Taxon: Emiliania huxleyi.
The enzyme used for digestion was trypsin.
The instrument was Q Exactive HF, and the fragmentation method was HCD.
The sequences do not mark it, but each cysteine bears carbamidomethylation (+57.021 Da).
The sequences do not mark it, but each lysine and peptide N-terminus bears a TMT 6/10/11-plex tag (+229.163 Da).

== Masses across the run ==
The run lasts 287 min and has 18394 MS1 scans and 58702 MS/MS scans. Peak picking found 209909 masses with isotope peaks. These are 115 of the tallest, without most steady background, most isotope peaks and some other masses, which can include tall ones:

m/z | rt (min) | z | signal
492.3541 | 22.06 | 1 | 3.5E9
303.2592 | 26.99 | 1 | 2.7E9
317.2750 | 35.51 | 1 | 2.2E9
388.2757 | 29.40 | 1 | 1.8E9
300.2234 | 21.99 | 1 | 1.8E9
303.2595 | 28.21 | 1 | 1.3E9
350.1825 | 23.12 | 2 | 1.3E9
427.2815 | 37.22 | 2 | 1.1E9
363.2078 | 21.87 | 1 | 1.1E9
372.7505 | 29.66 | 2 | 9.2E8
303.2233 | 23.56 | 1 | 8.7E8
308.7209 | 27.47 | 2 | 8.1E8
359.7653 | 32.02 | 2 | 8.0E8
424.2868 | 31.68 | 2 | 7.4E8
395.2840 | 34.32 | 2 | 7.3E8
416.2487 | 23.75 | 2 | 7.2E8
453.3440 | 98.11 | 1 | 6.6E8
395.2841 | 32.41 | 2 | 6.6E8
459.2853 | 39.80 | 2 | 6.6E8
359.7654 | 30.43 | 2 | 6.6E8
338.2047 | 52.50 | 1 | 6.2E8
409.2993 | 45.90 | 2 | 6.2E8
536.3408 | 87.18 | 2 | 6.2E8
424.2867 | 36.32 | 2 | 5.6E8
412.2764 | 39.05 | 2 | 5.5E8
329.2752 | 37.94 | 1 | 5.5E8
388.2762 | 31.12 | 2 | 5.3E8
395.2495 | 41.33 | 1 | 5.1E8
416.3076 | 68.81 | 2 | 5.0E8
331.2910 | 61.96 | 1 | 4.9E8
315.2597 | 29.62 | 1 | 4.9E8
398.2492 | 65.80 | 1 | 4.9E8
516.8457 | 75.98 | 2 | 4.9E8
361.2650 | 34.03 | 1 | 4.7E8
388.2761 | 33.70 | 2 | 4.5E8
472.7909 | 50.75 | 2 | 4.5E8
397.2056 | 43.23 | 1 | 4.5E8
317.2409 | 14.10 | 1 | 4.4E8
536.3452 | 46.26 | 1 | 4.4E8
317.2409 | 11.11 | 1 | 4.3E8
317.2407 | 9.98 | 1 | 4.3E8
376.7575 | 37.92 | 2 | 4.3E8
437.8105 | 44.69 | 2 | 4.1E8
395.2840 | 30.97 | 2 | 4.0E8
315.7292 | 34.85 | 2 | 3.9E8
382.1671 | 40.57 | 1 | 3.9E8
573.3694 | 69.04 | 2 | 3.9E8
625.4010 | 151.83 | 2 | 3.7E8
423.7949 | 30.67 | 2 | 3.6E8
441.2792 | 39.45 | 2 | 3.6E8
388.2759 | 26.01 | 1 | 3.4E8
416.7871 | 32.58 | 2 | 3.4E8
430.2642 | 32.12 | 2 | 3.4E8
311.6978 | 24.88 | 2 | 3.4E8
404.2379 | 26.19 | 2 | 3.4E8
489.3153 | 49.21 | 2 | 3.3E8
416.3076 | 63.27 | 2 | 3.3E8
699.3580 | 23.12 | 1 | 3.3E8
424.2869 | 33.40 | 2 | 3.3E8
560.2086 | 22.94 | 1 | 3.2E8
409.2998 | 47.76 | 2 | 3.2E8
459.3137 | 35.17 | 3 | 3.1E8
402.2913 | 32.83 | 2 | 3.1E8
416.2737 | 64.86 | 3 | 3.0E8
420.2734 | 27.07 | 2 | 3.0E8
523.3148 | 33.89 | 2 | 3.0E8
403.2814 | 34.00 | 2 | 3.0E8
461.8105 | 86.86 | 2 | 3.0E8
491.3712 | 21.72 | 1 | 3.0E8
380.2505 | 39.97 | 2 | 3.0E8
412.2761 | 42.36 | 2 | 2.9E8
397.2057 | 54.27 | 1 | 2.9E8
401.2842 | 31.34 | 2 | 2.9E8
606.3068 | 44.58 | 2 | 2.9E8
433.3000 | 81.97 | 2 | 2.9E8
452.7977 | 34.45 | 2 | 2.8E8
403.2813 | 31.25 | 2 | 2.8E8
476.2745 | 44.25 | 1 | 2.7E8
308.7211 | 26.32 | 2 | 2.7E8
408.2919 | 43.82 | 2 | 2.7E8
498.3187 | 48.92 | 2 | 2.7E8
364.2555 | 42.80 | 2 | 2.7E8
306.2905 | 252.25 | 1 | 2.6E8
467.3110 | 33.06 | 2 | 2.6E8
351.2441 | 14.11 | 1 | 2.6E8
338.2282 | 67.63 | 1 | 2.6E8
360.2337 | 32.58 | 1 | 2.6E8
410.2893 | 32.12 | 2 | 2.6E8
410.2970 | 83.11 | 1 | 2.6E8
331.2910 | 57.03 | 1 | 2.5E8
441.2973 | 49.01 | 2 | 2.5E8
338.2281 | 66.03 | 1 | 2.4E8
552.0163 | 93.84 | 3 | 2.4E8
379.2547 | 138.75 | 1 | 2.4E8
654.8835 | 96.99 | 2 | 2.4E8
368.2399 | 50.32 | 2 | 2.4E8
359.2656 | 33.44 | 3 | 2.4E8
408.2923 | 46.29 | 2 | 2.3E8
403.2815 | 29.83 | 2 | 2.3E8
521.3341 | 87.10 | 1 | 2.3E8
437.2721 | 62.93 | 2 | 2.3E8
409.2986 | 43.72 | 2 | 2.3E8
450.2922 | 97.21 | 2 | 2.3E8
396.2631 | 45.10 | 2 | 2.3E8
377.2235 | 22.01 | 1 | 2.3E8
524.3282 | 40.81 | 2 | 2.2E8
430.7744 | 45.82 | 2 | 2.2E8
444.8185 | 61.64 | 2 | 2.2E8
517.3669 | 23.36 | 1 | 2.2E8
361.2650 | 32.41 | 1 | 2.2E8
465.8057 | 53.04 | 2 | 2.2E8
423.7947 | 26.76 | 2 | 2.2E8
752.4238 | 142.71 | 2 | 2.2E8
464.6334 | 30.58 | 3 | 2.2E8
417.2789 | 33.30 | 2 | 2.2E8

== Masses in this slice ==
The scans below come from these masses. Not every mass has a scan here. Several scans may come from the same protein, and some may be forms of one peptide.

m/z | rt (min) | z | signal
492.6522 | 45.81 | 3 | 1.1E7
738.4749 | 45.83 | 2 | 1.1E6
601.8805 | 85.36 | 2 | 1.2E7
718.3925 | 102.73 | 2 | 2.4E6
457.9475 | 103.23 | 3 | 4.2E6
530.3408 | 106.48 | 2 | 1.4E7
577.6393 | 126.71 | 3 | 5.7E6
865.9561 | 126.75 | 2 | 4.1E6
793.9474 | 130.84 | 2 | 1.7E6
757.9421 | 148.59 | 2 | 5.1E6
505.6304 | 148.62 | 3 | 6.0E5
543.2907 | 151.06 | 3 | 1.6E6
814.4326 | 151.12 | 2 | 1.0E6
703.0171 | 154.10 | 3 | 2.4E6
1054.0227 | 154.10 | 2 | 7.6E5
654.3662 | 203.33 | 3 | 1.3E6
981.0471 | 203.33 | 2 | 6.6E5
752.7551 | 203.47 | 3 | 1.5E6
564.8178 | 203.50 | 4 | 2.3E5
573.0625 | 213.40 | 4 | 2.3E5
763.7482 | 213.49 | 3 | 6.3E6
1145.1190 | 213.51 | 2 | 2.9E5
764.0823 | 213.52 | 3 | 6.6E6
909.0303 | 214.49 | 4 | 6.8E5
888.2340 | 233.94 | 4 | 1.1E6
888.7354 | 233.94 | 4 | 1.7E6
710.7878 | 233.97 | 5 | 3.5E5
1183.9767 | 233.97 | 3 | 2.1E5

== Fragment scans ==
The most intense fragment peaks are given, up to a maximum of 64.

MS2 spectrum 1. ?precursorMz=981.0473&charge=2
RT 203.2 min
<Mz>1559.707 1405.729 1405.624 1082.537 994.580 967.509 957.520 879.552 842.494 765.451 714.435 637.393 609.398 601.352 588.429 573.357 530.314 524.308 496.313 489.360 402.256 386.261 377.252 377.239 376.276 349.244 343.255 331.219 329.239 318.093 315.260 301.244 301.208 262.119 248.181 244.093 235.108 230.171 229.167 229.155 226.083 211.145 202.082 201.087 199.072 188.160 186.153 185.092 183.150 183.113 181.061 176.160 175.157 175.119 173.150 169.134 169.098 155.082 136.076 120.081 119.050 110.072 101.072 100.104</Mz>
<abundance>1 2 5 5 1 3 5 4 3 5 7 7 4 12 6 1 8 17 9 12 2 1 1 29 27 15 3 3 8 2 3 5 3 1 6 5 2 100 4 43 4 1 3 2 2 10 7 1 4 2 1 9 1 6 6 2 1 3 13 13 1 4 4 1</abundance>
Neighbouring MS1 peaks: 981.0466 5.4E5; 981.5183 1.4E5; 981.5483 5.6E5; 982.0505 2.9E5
Fragment annotation:
  376.276 y1 +K
  489.360 y2 +L
  588.429 y3 +V
  879.552 y5 +YQ
  994.580 y6 +D
  377.239 b1 +F
  524.308 b2 +F
  637.393 b3 +L
  765.451 b4 +Q
  967.509 b6 +SD
  1082.537 b7 +D
  349.244 a1
  496.313 a2
  609.398 a3
  318.093 internal SDD
  101.072 imm Q
  120.081 imm F
  136.076 imm Y
  230.171 intact tag
Candidate sequences:
1) FFLQSDDYQVLK (confidence 99%)

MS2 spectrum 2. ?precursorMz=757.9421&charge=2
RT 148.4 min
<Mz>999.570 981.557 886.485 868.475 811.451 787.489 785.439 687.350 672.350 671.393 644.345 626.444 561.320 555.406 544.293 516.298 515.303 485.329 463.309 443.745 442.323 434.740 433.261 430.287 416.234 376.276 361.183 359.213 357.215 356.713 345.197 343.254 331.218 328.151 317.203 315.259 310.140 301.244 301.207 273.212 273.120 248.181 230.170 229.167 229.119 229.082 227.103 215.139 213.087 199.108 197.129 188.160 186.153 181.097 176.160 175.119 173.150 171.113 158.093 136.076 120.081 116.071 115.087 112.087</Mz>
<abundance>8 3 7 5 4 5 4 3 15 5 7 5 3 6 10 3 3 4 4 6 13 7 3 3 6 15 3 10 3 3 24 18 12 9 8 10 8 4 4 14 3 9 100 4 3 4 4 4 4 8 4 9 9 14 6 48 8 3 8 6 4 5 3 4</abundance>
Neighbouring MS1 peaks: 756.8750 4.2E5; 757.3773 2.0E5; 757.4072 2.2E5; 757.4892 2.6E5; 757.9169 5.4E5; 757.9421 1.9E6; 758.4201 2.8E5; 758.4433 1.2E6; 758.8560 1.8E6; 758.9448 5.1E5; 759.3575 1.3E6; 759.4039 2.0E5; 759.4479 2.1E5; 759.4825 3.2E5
Fragment annotation:
  175.119 y1 +R
  359.213 b1 +E
  416.234 b2 +G
  544.293 b3 +Q
  672.350 b4 +Q
  785.439 b5 +I
  886.485 b6 +T
  999.570 b7 +L
  158.093 y1-NH3
  273.120 y2-NH3
  357.215 y6-NH3 2+
  868.475 b6-H2O
  981.557 b7-H2O
  331.218 a1
  516.298 a3
  112.087 imm R-NH3
  230.170 intact tag
Candidate sequences:
1) EGQQITLLIDR (confidence 99%)

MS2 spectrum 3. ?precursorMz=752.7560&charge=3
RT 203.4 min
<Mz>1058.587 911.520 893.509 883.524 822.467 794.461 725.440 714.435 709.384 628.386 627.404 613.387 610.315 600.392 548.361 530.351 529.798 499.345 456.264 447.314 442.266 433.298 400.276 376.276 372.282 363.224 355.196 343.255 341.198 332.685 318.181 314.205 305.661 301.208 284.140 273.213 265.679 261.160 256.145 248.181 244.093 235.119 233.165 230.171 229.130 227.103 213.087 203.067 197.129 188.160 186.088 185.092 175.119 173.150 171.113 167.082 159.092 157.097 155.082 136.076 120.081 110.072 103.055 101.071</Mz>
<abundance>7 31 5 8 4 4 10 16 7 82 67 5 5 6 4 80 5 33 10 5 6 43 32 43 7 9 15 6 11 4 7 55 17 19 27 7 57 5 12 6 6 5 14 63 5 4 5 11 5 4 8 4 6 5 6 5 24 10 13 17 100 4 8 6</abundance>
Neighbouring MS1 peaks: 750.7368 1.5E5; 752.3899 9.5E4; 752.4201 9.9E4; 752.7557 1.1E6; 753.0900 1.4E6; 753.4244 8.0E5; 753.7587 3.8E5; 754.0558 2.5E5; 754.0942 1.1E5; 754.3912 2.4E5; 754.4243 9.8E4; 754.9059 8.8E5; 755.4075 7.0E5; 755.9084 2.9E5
Fragment annotation:
  376.276 y1 +K
  433.298 y2 +G
  530.351 y3 +P
  265.679 y3 2+
  627.404 y4 +P
  314.205 y4 2+
  714.435 y5 +S
  301.208 b1 +A
  400.276 b2 +V
  499.345 b3 +V
  628.386 b4 +E
  725.440 b5 +P
  911.520 b6 +W
  1058.587 b7 +F
  893.509 b6-H2O
  273.213 a1
  372.282 a2
  600.392 a4
  883.524 a6
  155.082 internal PG
  157.097 internal SP-CO
  167.082 internal SP-H2O
  171.113 internal LG
  185.092 internal SP
  186.088 internal GAG
  203.067 internal DS
  227.103 internal EP
  233.165 internal FL-CO
  244.093 internal GAD
  256.145 internal PW-CO
  261.160 internal FL
  284.140 internal PW
  318.181 internal FLG
  120.081 imm F
  159.092 imm W
  230.171 intact tag
Candidate sequences:
1) AVVEPWFLGAGADSPPGK (confidence 99%)

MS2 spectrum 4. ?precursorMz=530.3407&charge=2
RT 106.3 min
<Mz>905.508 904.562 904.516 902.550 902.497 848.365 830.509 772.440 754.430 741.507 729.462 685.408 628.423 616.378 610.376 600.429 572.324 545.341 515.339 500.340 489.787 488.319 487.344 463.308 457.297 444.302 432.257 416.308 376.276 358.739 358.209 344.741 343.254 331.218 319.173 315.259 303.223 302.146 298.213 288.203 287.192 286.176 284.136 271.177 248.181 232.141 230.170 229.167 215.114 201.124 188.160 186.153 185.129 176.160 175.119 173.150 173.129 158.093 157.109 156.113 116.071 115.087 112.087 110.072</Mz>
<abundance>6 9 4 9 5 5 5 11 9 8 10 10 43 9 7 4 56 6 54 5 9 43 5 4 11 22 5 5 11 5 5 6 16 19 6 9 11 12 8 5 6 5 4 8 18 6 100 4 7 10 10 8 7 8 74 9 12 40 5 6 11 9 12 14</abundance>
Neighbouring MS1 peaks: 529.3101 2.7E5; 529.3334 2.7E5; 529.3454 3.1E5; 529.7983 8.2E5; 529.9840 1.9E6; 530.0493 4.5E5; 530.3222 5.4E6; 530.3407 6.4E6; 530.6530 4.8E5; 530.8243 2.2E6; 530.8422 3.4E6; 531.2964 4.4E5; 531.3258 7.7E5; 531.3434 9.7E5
Fragment annotation:
  175.119 y1 +R
  232.141 y2 +G
  319.173 y3 +S
  432.257 y4 +I
  545.341 y5 +L
  616.378 y6 +A
  729.462 y7 +L
  331.218 b1 +T
  444.302 b2 +L
  515.339 b3 +A
  628.423 b4 +L
  741.507 b5 +I
  157.109 y1-H2O
  158.093 y1-NH3
  215.114 y2-NH3
  302.146 y3-NH3
  303.223 a1
  416.308 a2
  487.344 a3
  600.429 a4
  298.213 internal LAL
  112.087 imm R-NH3
  230.170 intact tag
Candidate sequences:
1) TLALISGR (confidence 99%)

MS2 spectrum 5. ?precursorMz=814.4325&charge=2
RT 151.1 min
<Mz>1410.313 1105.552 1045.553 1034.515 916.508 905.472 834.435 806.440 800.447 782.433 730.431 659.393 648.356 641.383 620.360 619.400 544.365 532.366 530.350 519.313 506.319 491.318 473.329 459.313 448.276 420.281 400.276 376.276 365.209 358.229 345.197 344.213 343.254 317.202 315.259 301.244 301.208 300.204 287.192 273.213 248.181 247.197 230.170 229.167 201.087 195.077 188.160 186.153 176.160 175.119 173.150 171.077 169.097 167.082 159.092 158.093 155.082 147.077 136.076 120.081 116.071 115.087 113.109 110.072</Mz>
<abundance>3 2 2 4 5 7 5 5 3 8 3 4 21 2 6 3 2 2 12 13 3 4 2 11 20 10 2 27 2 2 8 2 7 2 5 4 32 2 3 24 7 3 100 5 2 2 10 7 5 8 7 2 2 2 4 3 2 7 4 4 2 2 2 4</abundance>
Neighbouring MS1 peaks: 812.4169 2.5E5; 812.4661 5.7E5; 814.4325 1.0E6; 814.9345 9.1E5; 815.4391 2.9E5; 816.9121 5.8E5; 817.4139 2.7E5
Fragment annotation:
  376.276 y1 +K
  301.208 b1 +A
  448.276 b2 +F
  519.313 b3 +A
  648.356 b4 +E
  834.435 b5 +W
  905.472 b6 +A
  1034.515 b7 +E
  1105.552 b8 +A
  459.313 y2-CH4SO
  530.350 y3-CH4SO
  659.393 y4-CH4SO
  730.431 y5-CH4SO
  916.508 y6-CH4SO
  1045.553 y7-CH4SO
  273.213 a1
  420.281 a2
  491.318 a3
  620.360 a4
  806.440 a5
  782.433 precursor-CH4SO 2+
  120.081 imm F
  159.092 imm W
  230.170 intact tag
Candidate sequences:
1) AFAEWAEAM[Oxidation]K (confidence 99%)

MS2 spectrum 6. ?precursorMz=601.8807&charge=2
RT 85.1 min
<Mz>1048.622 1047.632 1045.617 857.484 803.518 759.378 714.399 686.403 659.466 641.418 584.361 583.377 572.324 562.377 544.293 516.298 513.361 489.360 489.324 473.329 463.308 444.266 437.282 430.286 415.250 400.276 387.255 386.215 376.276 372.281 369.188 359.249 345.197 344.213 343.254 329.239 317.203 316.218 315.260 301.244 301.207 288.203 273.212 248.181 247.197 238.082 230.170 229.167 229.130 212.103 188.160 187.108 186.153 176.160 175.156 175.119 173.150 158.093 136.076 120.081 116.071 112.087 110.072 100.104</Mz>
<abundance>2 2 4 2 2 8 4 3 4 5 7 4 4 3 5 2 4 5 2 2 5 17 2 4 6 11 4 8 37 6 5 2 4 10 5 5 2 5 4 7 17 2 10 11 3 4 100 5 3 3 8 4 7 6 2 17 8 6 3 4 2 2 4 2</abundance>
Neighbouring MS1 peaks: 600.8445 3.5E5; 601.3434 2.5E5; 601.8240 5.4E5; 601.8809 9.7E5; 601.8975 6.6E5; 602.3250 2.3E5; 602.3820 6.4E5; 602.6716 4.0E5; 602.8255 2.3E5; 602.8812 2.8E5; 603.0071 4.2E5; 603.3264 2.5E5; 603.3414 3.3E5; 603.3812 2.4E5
Fragment annotation:
  376.276 y1 +K
  489.360 y2 +L
  659.466 y4 +GL
  344.213 b1 +N
  415.250 b2 +A
  544.293 b3 +E
  714.399 b5 +GL
  359.249 y1-NH3
  316.218 a1
  387.255 a2
  516.298 a3
  686.403 a5
  230.170 intact tag
Candidate sequences:
1) NAEGLLK (confidence 45%)

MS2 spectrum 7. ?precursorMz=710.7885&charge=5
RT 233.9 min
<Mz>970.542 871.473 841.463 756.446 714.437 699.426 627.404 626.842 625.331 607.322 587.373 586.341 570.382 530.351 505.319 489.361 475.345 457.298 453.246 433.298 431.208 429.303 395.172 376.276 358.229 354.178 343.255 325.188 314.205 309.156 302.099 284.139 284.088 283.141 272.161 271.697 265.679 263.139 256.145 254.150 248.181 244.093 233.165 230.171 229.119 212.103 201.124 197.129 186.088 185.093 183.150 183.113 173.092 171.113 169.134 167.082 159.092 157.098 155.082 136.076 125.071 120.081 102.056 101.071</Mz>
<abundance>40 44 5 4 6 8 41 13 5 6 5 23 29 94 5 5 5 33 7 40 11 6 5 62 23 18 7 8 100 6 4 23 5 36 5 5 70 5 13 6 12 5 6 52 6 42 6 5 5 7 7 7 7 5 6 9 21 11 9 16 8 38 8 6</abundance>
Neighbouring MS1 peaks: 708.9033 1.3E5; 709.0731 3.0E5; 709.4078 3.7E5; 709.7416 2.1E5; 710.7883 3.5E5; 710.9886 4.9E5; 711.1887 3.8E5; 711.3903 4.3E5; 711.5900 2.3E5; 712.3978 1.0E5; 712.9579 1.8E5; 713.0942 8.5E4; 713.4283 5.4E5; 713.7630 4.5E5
Compared with scan 3, this peptide measures about 1293.66 Da heavier. The peaks in common include scan 3's y1, y2, y3, y3 2+, y4, y4 2+ and y5.
Fragment annotation:
  376.276 y1 +K
  433.298 y2 +G
  530.351 y3 +P
  265.679 y3 2+
  627.404 y4 +P
  314.205 y4 2+
  714.437 y5 +S
  358.229 b1 +Q
  457.298 b2 +V
  570.382 b3 +I
  699.426 b4 +E
  756.446 b5 +G
  871.473 b6 +D
  970.542 b7 +V
  429.303 a2
  155.082 internal PG
  157.098 internal SP-CO
  167.082 internal SP-H2O
  169.134 internal VP-CO
  171.113 internal AV
  173.092 internal TA
  183.113 internal VT-H2O
  185.093 internal SP
  186.088 internal NA
  197.129 internal VP
  201.124 internal VT
  212.103 internal PN
  229.119 internal VE
  244.093 internal GAD
  254.150 internal AVT-H2O
  256.145 internal PW-CO
  272.161 internal AVT
  283.141 internal PNA
  284.088 internal EGD-H2O
  284.139 internal PW
  302.099 internal EGD
  354.178 internal PNAA
  431.208 internal PWF
  453.246 internal PNAAV
  101.071 imm Q
  102.056 imm E
  120.081 imm F
  159.092 imm W
  230.171 intact tag
Candidate sequences:
1) QVIEGDVPNAAVTAVVEPWFLGAGADSPPGK (confidence 90%)

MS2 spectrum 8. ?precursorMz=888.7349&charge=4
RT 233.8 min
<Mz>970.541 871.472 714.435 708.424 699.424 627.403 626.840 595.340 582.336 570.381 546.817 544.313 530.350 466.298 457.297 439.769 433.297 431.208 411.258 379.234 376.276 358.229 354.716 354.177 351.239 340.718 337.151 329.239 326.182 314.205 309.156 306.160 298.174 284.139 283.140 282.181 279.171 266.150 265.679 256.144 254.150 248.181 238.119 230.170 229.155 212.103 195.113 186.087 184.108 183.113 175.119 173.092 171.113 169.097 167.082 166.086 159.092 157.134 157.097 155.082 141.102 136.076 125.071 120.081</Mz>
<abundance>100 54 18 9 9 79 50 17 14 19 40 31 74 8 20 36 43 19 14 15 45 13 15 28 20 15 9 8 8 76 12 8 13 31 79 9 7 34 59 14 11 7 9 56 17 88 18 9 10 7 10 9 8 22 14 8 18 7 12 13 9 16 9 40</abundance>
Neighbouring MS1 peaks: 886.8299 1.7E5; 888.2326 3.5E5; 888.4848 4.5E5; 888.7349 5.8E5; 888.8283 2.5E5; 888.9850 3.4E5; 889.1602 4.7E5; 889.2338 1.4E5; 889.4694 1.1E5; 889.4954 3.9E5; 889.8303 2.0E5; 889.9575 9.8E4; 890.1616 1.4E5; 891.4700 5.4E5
Fragment annotation:
  376.276 y1 +K
  433.297 y2 +G
  530.350 y3 +P
  265.679 y3 2+
  627.403 y4 +P
  314.205 y4 2+
  714.435 y5 +S
  358.229 b1 +Q
  457.297 b2 +V
  570.381 b3 +I
  699.424 b4 +E
  871.472 b6 +GD
  970.541 b7 +V
  155.082 internal PG
  171.113 internal AV
  173.092 internal TA
  184.108 internal PN-CO
  186.087 internal NA
  195.113 internal PP
  212.103 internal PN
  256.144 internal PW-CO
  283.140 internal PNA
  284.139 internal PW
  354.177 internal PNAA
  431.208 internal PWF
  120.081 imm F
  159.092 imm W
  230.170 intact tag
Candidate sequences:
1) QVIEGDVPNAAVTAVVEPWFLGAGADSPPGK with an M+2 precursor (confidence 90%)

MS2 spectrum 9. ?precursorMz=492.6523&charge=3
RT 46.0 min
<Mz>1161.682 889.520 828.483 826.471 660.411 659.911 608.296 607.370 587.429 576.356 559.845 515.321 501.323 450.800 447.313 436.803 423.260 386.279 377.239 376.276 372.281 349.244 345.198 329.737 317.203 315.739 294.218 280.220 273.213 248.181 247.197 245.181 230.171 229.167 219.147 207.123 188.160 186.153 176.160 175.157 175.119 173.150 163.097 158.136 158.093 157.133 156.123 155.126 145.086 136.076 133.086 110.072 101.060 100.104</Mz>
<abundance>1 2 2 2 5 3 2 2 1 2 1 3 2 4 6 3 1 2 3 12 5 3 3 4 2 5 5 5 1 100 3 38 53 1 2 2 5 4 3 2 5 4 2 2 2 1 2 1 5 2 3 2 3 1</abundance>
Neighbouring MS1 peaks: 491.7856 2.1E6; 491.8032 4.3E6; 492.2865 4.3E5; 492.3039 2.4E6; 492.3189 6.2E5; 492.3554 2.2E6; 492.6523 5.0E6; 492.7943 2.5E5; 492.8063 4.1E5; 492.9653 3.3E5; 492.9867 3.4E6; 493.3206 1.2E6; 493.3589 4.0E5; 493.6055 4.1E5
Fragment annotation:
  376.276 y1 +K
  447.313 y2 +A
  576.356 y3 +E
  889.520 y6 +ALE
  587.429 b1 +K
  294.218 b1 2+
  329.737 b2 2+ +A
  386.279 b3 2+ +L
  450.800 b4 2+ +E
  515.321 b5 2+ +E
  230.171 intact tag
Candidate sequences:
1) KALEEAK (confidence 90%)

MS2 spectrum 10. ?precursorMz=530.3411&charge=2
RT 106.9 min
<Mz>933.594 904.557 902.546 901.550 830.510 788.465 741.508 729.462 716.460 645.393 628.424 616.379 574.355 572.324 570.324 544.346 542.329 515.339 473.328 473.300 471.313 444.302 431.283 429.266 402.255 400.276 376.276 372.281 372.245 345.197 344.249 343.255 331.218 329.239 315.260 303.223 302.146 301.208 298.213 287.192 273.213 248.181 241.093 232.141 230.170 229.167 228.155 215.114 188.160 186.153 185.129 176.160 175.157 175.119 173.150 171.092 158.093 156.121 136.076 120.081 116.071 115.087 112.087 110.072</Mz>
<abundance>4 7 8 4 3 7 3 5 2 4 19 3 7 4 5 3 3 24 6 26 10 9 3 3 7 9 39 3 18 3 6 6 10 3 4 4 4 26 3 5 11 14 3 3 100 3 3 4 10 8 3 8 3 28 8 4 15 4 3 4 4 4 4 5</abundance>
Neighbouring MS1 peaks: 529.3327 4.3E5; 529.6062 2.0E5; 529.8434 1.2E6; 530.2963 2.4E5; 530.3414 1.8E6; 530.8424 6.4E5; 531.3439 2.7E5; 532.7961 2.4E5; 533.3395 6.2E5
The same precursor as scan 4. Recurring here: that scan's b2, b3, b4, b5, y1, y2, y6 and y7.
Fragment annotation:
  175.119 y1 +R
  232.141 y2 +G
  616.379 y6
  729.462 y7 +L
  331.218 b1 +T
  444.302 b2 +L
  515.339 b3 +A
  628.424 b4 +L
  741.508 b5 +I
  158.093 y1-NH3
  215.114 y2-NH3
  302.146 y3-NH3
  303.223 a1
  298.213 internal LAL
  112.087 imm R-NH3
  230.170 intact tag
Candidate sequences:
1) TLALISGR (confidence 99%)

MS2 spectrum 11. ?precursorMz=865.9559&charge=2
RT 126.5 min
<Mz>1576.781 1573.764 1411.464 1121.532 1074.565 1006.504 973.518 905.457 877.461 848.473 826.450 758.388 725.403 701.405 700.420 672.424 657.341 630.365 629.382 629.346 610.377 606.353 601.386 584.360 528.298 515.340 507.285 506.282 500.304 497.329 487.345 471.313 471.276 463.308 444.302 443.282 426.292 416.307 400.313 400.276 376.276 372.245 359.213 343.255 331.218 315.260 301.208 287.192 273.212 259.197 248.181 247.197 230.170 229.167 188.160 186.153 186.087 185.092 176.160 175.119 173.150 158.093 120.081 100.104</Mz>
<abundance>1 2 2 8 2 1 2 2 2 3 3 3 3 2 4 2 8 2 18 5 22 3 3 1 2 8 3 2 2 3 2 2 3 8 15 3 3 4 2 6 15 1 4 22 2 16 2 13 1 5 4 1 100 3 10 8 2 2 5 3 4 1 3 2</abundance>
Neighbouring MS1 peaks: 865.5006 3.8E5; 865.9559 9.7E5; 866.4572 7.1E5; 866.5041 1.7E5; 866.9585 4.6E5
Fragment annotation:
  376.276 y1 +K
  463.308 y2 +S
  610.377 y3 +F
  725.403 y4 +D
  826.450 y5 +T
  973.518 y6 +F
  1074.565 y7 +T
  287.192 b1 +G
  471.276 b3 +PS
  528.298 b4 +G
  657.341 b5 +E
  758.388 b6 +T
  905.457 b7 +F
  1006.504 b8 +T
  1121.532 b9 +D
  259.197 a1
  443.282 a3
  500.304 a4
  629.346 a5
  877.461 a7
  120.081 imm F
  230.170 intact tag
Candidate sequences:
1) GPSGETFTDFSK (confidence 99%)

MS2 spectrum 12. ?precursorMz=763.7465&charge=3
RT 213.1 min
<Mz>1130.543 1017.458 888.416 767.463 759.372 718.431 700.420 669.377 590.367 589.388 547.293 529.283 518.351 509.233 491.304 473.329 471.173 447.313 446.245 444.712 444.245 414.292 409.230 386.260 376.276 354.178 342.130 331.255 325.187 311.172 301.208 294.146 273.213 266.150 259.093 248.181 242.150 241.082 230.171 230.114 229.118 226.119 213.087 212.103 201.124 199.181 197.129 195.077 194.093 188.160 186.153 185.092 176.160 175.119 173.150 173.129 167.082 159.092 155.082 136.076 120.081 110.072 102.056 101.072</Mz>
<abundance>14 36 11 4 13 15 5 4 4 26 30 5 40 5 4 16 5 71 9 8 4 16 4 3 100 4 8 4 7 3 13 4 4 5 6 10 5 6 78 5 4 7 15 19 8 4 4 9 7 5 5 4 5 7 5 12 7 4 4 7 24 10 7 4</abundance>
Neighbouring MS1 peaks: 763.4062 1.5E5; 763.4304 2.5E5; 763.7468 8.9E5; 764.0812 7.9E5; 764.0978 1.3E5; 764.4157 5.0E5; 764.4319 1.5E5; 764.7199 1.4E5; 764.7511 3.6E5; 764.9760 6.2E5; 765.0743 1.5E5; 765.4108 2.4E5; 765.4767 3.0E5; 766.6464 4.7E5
Fragment annotation:
  376.276 y1 +K
  447.313 y2 +A
  518.351 y3 +A
  589.388 y4 +A
  718.431 y5 +E
  446.245 b2 +SE
  547.293 b3 +T
  759.372 b5 +PD
  888.416 b6 +E
  1017.458 b7 +E
  1130.543 b8 +L
  700.420 y5-H2O
  529.283 b3-H2O
  173.129 internal TV-CO
  185.092 internal PD-CO
  201.124 internal TV
  212.103 internal QT-H2O
  213.087 internal PD
  229.118 internal VE
  230.114 internal QT
  241.082 internal EE-H2O
  242.150 internal IQ
  259.093 internal EE
  342.130 internal PDE
  471.173 internal PDEE
  101.072 imm Q
  102.056 imm E
  230.171 intact tag
Candidate sequences:
1) SETPDEELIQTVEAAAK (confidence 99%)

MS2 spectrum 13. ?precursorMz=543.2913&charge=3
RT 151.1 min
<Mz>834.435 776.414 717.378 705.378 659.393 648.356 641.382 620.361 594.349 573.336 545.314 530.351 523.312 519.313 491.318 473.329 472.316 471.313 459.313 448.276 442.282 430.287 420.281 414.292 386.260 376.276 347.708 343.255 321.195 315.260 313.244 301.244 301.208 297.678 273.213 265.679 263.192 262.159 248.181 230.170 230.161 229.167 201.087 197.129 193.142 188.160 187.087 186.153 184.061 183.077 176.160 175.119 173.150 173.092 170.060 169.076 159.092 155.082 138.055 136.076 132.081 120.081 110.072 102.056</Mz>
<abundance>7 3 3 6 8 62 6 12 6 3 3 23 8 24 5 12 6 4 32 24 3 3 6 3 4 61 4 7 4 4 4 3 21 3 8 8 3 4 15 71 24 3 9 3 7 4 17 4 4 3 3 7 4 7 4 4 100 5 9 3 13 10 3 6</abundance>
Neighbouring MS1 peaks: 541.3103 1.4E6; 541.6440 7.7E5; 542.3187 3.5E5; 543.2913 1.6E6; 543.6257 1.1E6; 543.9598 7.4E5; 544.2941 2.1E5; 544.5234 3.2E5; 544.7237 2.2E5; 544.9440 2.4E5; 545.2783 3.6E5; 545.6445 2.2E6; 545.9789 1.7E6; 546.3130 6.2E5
Same neutral mass as scan 5, at another charge and at about the same time. Recurring here: scan 5's b1, b2, b3, b4, b5 and y1.
Fragment annotation:
  376.276 y1 +K
  523.312 y2 +M[Oxidation]
  262.159 y2 2+
  594.349 y3 +A
  297.678 y3 2+
  301.208 b1 +A
  448.276 b2 +F
  519.313 b3 +A
  648.356 b4 +E
  834.435 b5 +W
  459.313 y2-CH4SO
  230.161 y2-CH4SO 2+
  530.351 y3-CH4SO
  265.679 y3-CH4SO 2+
  659.393 y4-CH4SO
  705.378 y4-H2O
  776.414 y5-H2O
  273.213 a1
  420.281 a2
  491.318 a3
  620.361 a4
  173.092 internal AE-CO
  183.077 internal AE-H2O
  201.087 internal AE
  102.056 imm E
  120.081 imm F
  159.092 imm W
  230.170 intact tag
Candidate sequences:
1) AFAEWAEAM[Oxidation]K (confidence 99%)

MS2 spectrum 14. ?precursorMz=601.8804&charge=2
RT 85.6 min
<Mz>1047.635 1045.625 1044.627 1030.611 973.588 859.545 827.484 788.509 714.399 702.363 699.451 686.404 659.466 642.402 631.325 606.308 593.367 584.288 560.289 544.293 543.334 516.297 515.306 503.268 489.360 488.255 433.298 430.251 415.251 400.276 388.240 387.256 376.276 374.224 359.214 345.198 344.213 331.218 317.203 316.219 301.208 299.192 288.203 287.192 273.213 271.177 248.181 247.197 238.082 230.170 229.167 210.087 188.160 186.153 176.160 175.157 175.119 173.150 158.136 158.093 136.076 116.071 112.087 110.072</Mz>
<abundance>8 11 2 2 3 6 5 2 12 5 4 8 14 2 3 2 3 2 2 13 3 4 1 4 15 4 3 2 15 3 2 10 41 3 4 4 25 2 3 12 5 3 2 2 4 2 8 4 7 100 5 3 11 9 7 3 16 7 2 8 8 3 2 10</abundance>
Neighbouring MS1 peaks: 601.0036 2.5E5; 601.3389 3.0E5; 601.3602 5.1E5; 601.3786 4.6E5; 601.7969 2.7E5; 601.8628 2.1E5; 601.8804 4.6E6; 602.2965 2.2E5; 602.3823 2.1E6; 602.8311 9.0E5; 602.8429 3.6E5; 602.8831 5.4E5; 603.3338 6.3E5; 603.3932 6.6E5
Fragment annotation:
  376.276 y1 +K
  489.360 y2 +L
  659.466 y4 +GL
  788.509 y5 +E
  859.545 y6 +A
  344.213 b1 +N
  415.251 b2 +A
  544.293 b3 +E
  714.399 b5 +GL
  827.484 b6 +L
  584.288 b4-NH3
  316.219 a1
  387.256 a2
  516.297 a3
  686.404 a5
  593.367 precursor-NH3 2+
  230.170 intact tag
Candidate sequences:
1) NAEGLLK (confidence 55%)

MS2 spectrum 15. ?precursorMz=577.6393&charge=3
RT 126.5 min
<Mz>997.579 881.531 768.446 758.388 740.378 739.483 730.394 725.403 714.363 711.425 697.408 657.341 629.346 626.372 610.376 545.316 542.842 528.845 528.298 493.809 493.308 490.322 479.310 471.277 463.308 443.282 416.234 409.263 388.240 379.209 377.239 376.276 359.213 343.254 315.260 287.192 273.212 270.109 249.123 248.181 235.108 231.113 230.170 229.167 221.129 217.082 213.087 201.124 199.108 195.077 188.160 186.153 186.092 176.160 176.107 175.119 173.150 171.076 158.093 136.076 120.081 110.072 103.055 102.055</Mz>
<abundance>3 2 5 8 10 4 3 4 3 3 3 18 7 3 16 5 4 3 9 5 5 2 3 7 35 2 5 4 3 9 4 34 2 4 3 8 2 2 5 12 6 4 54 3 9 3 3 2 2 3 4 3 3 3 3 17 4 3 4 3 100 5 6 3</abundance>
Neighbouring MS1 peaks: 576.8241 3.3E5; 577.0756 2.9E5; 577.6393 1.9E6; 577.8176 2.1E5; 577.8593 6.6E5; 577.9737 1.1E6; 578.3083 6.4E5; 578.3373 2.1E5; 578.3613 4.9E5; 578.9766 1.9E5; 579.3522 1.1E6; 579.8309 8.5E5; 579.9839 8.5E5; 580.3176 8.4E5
Same neutral mass as scan 11, at another charge and at about the same time. Recurring here: that scan's b3, b4, b5, b6, y1, y2, y3 and y4.
Fragment annotation:
  376.276 y1 +K
  463.308 y2 +S
  610.376 y3 +F
  725.403 y4 +D
  287.192 b1 +G
  471.277 b3 +PS
  528.298 b4 +G
  657.341 b5 +E
  758.388 b6 +T
  740.378 b6-H2O
  443.282 a3
  629.346 a5
  730.394 a6
  217.082 internal TD
  221.129 internal TF-CO
  231.113 internal TF-H2O
  235.108 internal FS
  249.123 internal TF
  102.055 imm E
  120.081 imm F
  230.170 intact tag
Candidate sequences:
1) GPSGETFTDFSK (confidence 99%)
Further peaks fit a co-eluting peptide: GEPLAALVR (2+), giving y1 175.119, b2 416.234, b4 626.372, b5 697.408, y7 739.483, b6 768.446, b7 881.531

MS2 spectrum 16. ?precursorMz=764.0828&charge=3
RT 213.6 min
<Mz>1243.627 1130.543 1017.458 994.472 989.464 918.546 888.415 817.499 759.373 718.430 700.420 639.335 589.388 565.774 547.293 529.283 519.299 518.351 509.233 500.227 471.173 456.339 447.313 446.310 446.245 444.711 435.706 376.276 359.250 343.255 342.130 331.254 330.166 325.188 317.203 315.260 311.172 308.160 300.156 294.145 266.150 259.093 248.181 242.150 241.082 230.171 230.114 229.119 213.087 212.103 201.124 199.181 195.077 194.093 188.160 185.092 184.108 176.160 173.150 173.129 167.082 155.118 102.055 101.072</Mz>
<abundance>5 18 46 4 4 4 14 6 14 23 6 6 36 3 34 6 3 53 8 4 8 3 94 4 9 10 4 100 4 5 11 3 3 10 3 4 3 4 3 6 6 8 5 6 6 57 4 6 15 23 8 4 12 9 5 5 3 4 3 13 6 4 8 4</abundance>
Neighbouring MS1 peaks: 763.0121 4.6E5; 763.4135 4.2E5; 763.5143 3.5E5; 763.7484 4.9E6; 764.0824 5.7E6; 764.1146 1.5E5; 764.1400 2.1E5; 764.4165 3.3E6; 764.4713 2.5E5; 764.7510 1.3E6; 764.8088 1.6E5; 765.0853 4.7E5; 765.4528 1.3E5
Fragment annotation:
  376.276 y1 +K
  447.313 y2 +A
  518.351 y3 +A
  589.388 y4 +A
  718.430 y5 +E
  817.499 y6 +V
  918.546 y7 +T
  317.203 b1 +S
  446.245 b2 +E
  547.293 b3 +T
  759.373 b5 +PD
  888.415 b6 +E
  1017.458 b7 +E
  1130.543 b8 +L
  1243.627 b9 +I
  359.250 y1-NH3
  700.420 y5-H2O
  529.283 b3-H2O
  519.299 a3
  989.464 a7
  173.129 internal TV-CO
  185.092 internal PD-CO
  201.124 internal TV
  212.103 internal QT-H2O
  213.087 internal PD
  229.119 internal VE
  230.114 internal QT
  241.082 internal EE-H2O
  242.150 internal IQ
  259.093 internal EE
  300.156 internal VEA
  330.166 internal TVE
  342.130 internal PDE
  471.173 internal PDEE
  101.072 imm Q
  102.055 imm E
  230.171 intact tag
Candidate sequences:
1) SETPDEELIQTVEAAAK with an M+1 precursor (confidence 99%)

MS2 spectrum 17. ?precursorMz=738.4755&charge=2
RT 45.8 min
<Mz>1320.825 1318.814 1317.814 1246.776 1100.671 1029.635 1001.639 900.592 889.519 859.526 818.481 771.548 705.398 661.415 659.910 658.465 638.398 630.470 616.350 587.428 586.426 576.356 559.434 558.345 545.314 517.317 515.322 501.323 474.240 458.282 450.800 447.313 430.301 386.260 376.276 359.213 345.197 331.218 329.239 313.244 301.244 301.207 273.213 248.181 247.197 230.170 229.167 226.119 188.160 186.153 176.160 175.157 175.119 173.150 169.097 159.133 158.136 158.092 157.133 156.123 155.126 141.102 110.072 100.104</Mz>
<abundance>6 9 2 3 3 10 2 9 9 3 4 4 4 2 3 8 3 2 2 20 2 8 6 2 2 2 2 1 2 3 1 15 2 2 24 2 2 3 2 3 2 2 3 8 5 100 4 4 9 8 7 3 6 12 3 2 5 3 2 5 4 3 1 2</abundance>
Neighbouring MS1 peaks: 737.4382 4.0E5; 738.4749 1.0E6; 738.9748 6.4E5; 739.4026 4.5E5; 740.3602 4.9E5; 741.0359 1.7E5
The same neutral mass as scan 9, at another charge and at about the same time. The peaks in common include that scan's b1, b4 2+, b5 2+, y1, y2, y3 and y6.
Fragment annotation:
  376.276 y1 +K
  447.313 y2 +A
  576.356 y3 +E
  705.398 y4 +E
  818.481 y5 +L
  889.519 y6 +A
  587.428 b1 +K
  658.465 b2 +A
  771.548 b3 +L
  900.592 b4 +E
  450.800 b4 2+
  1029.635 b5 +E
  515.322 b5 2+
  1100.671 b6 +A
  558.345 y3-H2O
  559.434 a1
  630.470 a2
  1001.639 a5
  230.170 intact tag
Candidate sequences:
1) KALEEAK (confidence 99%)

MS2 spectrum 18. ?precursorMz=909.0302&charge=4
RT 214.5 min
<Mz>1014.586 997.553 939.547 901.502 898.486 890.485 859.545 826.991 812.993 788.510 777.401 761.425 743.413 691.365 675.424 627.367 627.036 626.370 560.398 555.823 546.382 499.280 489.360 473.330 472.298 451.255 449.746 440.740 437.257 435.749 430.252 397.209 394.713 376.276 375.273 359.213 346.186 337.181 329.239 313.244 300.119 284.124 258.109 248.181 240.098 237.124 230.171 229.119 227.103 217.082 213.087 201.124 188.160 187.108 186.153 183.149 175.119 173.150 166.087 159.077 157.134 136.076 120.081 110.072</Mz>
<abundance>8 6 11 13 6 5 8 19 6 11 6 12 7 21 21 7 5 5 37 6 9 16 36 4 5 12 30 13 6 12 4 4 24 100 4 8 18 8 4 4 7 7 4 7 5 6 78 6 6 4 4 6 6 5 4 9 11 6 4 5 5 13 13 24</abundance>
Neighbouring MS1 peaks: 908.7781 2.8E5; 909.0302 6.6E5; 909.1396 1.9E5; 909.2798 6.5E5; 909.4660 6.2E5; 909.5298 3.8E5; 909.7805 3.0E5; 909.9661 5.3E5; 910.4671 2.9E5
Fragment annotation:
  376.276 y1 +K
  489.360 y2 +L
  560.398 y3 +A
  675.424 y4 +D
  788.510 y5 +I
  859.545 y6 +A
  359.213 b1 +E
  472.298 b2 +L
  761.425 b5 +TTS
  898.486 b6 +H
  449.746 b6 2+
  997.553 b7 +V
  499.280 b7 2+
  555.823 b8 2+ +L
  826.991 b11 2+ +QGK
  939.547 b14 2+ +PGA
  743.413 b5-H2O
  440.740 b6-H2O 2+
  201.124 internal LD-CO
  227.103 internal PE
  229.119 internal LD
  284.124 internal PEG
  397.209 internal PEGI
  110.072 imm H
  230.171 intact tag
Candidate sequences:
1) ELTTSHVLQGKPGAPEGIATLDVAIDALK with an M+1 precursor (confidence 99%)

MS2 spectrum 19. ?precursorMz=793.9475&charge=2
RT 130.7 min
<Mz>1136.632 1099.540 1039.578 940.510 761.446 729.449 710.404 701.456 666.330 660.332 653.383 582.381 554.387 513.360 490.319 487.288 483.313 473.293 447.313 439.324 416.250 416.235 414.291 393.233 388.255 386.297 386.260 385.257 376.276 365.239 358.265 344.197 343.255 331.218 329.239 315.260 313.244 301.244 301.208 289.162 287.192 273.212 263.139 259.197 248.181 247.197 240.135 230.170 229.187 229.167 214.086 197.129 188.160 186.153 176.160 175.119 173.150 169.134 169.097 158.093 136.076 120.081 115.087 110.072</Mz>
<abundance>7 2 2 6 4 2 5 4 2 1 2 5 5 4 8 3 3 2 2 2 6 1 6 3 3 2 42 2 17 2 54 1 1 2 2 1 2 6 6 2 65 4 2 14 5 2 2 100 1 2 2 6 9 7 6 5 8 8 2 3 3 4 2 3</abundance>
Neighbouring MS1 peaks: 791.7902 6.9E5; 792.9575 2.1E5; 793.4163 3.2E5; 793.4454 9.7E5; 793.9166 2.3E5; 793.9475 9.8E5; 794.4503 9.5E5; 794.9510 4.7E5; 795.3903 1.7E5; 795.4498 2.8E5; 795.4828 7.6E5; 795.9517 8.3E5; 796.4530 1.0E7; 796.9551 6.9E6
Fragment annotation:
  376.276 y1 +K
  490.319 y2 +N
  653.383 y3 +Y
  710.404 y4 +G
  287.192 b1 +G
  386.260 b2 +V
  483.313 b3 +P
  582.381 b4 +V
  729.449 b5 +F
  473.293 y2-NH3
  940.510 y6-CH4SO
  1039.578 y7-CH4SO
  1136.632 y8-CH4SO
  259.197 a1
  358.265 a2
  554.387 a4
  701.456 a5
  761.446 precursor-CH4SO 2+
  169.134 internal VP-CO
  197.129 internal VP
  344.197 internal PVF
  120.081 imm F
  136.076 imm Y
  230.170 intact tag
Candidate sequences:
1) GVPVFM[Oxidation]GYNK with an M+1 precursor (confidence 99%)

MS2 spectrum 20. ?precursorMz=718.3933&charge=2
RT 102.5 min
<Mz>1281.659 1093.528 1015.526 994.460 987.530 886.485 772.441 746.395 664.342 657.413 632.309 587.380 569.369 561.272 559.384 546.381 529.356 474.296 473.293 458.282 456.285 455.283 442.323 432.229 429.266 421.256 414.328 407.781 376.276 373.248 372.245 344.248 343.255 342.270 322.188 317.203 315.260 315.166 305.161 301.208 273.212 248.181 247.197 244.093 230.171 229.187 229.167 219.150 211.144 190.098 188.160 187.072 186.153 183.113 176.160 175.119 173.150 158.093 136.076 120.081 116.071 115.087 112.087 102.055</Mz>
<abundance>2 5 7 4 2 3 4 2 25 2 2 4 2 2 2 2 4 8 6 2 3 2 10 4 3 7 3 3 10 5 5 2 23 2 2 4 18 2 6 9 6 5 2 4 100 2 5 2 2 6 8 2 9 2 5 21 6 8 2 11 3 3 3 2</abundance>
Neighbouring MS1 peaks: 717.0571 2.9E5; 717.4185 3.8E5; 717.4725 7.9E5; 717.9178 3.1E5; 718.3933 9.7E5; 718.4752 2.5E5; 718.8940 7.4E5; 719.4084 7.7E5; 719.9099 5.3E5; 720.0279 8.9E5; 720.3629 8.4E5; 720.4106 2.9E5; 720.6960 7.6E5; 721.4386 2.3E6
Fragment annotation:
  175.119 y1 +R
  322.188 y2 +F
  421.256 y3 +V
  664.342 y6 +GGE
  994.460 y9 +SQD
  1093.528 y10 +V
  343.255 b1 +I
  442.323 b2 +V
  529.356 b3 +S
  657.413 b4 +Q
  772.441 b5 +D
  886.485 b7 +GG
  1015.526 b8 +E
  158.093 y1-NH3
  305.161 y2-NH3
  315.260 a1
  414.328 a2
  987.530 a8
  244.093 internal GGE
  315.166 internal VSQ
  102.055 imm E
  112.087 imm R-NH3
  120.081 imm F
  230.171 intact tag
Candidate sequences:
1) IVSQDGGEVFR (confidence 99%)

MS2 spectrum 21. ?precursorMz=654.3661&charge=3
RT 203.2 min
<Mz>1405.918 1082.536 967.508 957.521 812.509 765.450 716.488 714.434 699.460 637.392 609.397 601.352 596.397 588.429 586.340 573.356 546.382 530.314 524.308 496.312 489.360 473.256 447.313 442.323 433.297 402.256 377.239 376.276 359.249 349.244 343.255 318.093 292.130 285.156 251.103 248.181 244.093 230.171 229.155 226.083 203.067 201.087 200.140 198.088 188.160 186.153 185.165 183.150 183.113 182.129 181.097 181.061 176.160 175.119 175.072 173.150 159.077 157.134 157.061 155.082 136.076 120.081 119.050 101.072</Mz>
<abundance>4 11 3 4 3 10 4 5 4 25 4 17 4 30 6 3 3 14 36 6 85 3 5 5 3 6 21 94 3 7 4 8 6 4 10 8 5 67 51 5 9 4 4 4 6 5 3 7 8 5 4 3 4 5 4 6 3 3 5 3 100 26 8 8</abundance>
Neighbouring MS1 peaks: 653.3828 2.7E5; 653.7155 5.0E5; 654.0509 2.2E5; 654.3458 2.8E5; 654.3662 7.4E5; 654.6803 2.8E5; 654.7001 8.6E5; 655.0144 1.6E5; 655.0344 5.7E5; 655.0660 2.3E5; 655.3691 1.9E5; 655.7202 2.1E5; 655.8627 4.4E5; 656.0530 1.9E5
Same neutral mass as scan 1, at another charge and at about the same time. Shared peaks include scan 1's b2, b3, b4, b6, b7, y1, y2 and y3.
Fragment annotation:
  376.276 y1 +K
  489.360 y2 +L
  588.429 y3 +V
  716.488 y4 +Q
  377.239 b1 +F
  524.308 b2 +F
  637.392 b3 +L
  765.450 b4 +Q
  967.508 b6 +SD
  1082.536 b7 +D
  359.249 y1-NH3
  699.460 y4-NH3
  349.244 a1
  496.312 a2
  609.397 a3
  175.072 internal SD-CO
  203.067 internal SD
  292.130 internal YQ
  318.093 internal SDD
  101.072 imm Q
  120.081 imm F
  136.076 imm Y
  230.171 intact tag
Candidate sequences:
1) FFLQSDDYQVLK (confidence 99%)

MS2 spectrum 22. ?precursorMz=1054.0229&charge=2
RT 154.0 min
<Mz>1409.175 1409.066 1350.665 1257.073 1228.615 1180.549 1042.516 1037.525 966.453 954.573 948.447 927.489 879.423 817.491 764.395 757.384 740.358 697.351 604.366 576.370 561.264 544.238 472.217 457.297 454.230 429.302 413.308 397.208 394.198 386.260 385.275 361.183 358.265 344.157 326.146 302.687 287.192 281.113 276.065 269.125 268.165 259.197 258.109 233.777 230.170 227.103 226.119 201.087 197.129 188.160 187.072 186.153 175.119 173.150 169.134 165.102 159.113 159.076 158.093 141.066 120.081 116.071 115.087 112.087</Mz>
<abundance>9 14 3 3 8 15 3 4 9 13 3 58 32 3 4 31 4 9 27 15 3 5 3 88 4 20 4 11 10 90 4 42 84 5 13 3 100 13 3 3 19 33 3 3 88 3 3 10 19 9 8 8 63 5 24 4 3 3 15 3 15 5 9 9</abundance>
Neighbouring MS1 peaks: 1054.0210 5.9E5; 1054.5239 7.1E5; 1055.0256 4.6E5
Fragment annotation:
  175.119 y1 +R
  361.183 y3 +GE
  561.264 y5 +AE
  757.384 y7 +PV
  927.489 y9 +AV
  1042.516 y10 +D
  1228.615 y12 +SV
  287.192 b1 +G
  386.260 b2 +V
  457.297 b3 +A
  604.366 b4 +F
  764.395 b5 +C
  879.423 b6 +D
  966.453 b7 +S
  1180.549 b9 +VD
  1350.665 b11 +AV
  158.093 y1-NH3
  344.157 y3-NH3
  472.217 y4-H2O
  544.238 y5-NH3
  740.358 y7-NH3
  948.447 b7-H2O
  259.197 a1
  358.265 a2
  429.302 a3
  576.370 a4
  159.076 internal DA-CO
  169.134 internal VP-CO
  187.072 internal DA
  197.129 internal VP
  201.087 internal AE
  258.109 internal AEG
  268.165 internal AVP
  276.065 internal CD
  397.208 internal PVAE
  454.230 internal PVAEG
  112.087 imm R-NH3
  120.081 imm F
  230.170 intact tag
Candidate sequences:
1) GVAFCDSVDAVPVAEGER (confidence 99%)

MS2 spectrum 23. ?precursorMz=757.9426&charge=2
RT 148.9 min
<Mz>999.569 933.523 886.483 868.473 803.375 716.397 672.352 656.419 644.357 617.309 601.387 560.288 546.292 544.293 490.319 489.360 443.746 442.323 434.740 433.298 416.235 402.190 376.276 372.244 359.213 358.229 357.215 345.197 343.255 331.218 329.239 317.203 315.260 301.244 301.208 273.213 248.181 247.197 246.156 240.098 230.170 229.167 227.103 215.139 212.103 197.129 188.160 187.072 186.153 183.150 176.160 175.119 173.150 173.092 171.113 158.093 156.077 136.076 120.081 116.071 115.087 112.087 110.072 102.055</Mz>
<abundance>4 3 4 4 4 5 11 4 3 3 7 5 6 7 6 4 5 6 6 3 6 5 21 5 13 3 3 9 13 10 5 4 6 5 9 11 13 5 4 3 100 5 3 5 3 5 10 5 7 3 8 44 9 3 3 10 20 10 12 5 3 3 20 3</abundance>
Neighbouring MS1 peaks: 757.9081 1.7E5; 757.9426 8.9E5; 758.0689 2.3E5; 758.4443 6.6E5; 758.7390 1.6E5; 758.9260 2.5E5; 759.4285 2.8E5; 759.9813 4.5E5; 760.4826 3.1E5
Same precursor as scan 2. The peaks in common include scan 2's b1, b2, b3, b4, b6, b7 and y1.
Fragment annotation:
  175.119 y1 +R
  359.213 b1 +E
  416.235 b2 +G
  544.293 b3 +Q
  672.352 b4 +Q
  886.483 b6 +IT
  999.569 b7 +L
  158.093 y1-NH3
  357.215 y6-NH3 2+
  868.473 b6-H2O
  331.218 a1
  644.357 a4
  102.055 imm E
  112.087 imm R-NH3
  230.170 intact tag
Candidate sequences:
1) EGQQITLLIDR (confidence 99%)

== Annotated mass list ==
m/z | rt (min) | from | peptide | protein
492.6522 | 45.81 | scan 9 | KALEEAK | Gfo/Idh/MocA-like oxidoreductase N-terminal domain-containing protein (A0A7S3SDQ7)
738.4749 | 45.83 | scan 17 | KALEEAK | Gfo/Idh/MocA-like oxidoreductase N-terminal domain-containing protein (A0A7S3SDQ7)
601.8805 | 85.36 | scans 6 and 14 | NAEGLLK (uncertain) | Gfo/Idh/MocA-like oxidoreductase N-terminal domain-containing protein (A0A7S3SDQ7), if the peptide is right
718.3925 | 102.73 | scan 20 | IVSQDGGEVFR | Gfo/Idh/MocA-like oxidoreductase N-terminal domain-containing protein (A0A7S3SDQ7)
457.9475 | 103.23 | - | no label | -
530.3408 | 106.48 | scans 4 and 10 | TLALISGR | Gfo/Idh/MocA-like oxidoreductase N-terminal domain-containing protein (A0A7S3SDQ7)
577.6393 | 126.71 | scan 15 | GPSGETFTDFSK | Gfo/Idh/MocA-like oxidoreductase N-terminal domain-containing protein (A0A7S3SDQ7)
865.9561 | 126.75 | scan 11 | GPSGETFTDFSK | Gfo/Idh/MocA-like oxidoreductase N-terminal domain-containing protein (A0A7S3SDQ7)
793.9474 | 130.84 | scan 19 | GVPVFM[Oxidation]GYNK with an M+1 precursor | Gfo/Idh/MocA-like oxidoreductase N-terminal domain-containing protein (A0A7S3SDQ7)
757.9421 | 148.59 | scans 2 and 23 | EGQQITLLIDR | Gfo/Idh/MocA-like oxidoreductase N-terminal domain-containing protein (A0A7S3SDQ7)
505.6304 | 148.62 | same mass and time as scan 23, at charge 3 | EGQQITLLIDR | Gfo/Idh/MocA-like oxidoreductase N-terminal domain-containing protein (A0A7S3SDQ7)
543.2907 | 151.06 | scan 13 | AFAEWAEAM[Oxidation]K | Gfo/Idh/MocA-like oxidoreductase N-terminal domain-containing protein (A0A7S3SDQ7)
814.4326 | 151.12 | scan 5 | AFAEWAEAM[Oxidation]K | Gfo/Idh/MocA-like oxidoreductase N-terminal domain-containing protein (A0A7S3SDQ7)
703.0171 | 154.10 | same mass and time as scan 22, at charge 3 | GVAFCDSVDAVPVAEGER | Gfo/Idh/MocA-like oxidoreductase N-terminal domain-containing protein (A0A7S3SDQ7)
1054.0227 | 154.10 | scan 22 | GVAFCDSVDAVPVAEGER | Gfo/Idh/MocA-like oxidoreductase N-terminal domain-containing protein (A0A7S3SDQ7)
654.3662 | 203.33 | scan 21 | FFLQSDDYQVLK | Gfo/Idh/MocA-like oxidoreductase N-terminal domain-containing protein (A0A7S3SDQ7)
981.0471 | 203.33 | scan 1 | FFLQSDDYQVLK | Gfo/Idh/MocA-like oxidoreductase N-terminal domain-containing protein (A0A7S3SDQ7)
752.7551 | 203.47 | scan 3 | AVVEPWFLGAGADSPPGK | Gfo/Idh/MocA-like oxidoreductase N-terminal domain-containing protein (A0A7S3SDQ7)
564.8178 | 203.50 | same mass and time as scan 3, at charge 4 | AVVEPWFLGAGADSPPGK | Gfo/Idh/MocA-like oxidoreductase N-terminal domain-containing protein (A0A7S3SDQ7)
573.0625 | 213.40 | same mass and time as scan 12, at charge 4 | SETPDEELIQTVEAAAK | Gfo/Idh/MocA-like oxidoreductase N-terminal domain-containing protein (A0A7S3SDQ7)
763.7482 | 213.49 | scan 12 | SETPDEELIQTVEAAAK | Gfo/Idh/MocA-like oxidoreductase N-terminal domain-containing protein (A0A7S3SDQ7)
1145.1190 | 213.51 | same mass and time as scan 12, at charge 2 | SETPDEELIQTVEAAAK | Gfo/Idh/MocA-like oxidoreductase N-terminal domain-containing protein (A0A7S3SDQ7)
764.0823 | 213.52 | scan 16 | SETPDEELIQTVEAAAK with an M+1 precursor | Gfo/Idh/MocA-like oxidoreductase N-terminal domain-containing protein (A0A7S3SDQ7)
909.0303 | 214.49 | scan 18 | ELTTSHVLQGKPGAPEGIATLDVAIDALK with an M+1 precursor | Gfo/Idh/MocA-like oxidoreductase N-terminal domain-containing protein (A0A7S3SDQ7)
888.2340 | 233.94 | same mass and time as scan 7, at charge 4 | QVIEGDVPNAAVTAVVEPWFLGAGADSPPGK | Gfo/Idh/MocA-like oxidoreductase N-terminal domain-containing protein (A0A7S3SDQ7)
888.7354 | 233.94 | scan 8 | QVIEGDVPNAAVTAVVEPWFLGAGADSPPGK with an M+2 precursor | Gfo/Idh/MocA-like oxidoreductase N-terminal domain-containing protein (A0A7S3SDQ7)
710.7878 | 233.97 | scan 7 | QVIEGDVPNAAVTAVVEPWFLGAGADSPPGK | Gfo/Idh/MocA-like oxidoreductase N-terminal domain-containing protein (A0A7S3SDQ7)
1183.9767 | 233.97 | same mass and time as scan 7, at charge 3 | QVIEGDVPNAAVTAVVEPWFLGAGADSPPGK | Gfo/Idh/MocA-like oxidoreductase N-terminal domain-containing protein (A0A7S3SDQ7)

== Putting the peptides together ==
- Scans 1, 2, 3, 4, 5, 7, 8, 9, 10, 11, 12, 13, 15, 16, 17, 18, 19, 20, 21, 22 and 23: 13 peptides of Gfo/Idh/MocA-like oxidoreductase N-terminal domain-containing protein (EHUX00137_LOCUS18983, A0A7S3SDQ7). These scans cover residues 80-120, 123-148, 191-200, 208-214, 285-296, 305-315, 327-354 and 363-403 of its 420 residues. Scans 6 and 14 may belong here too.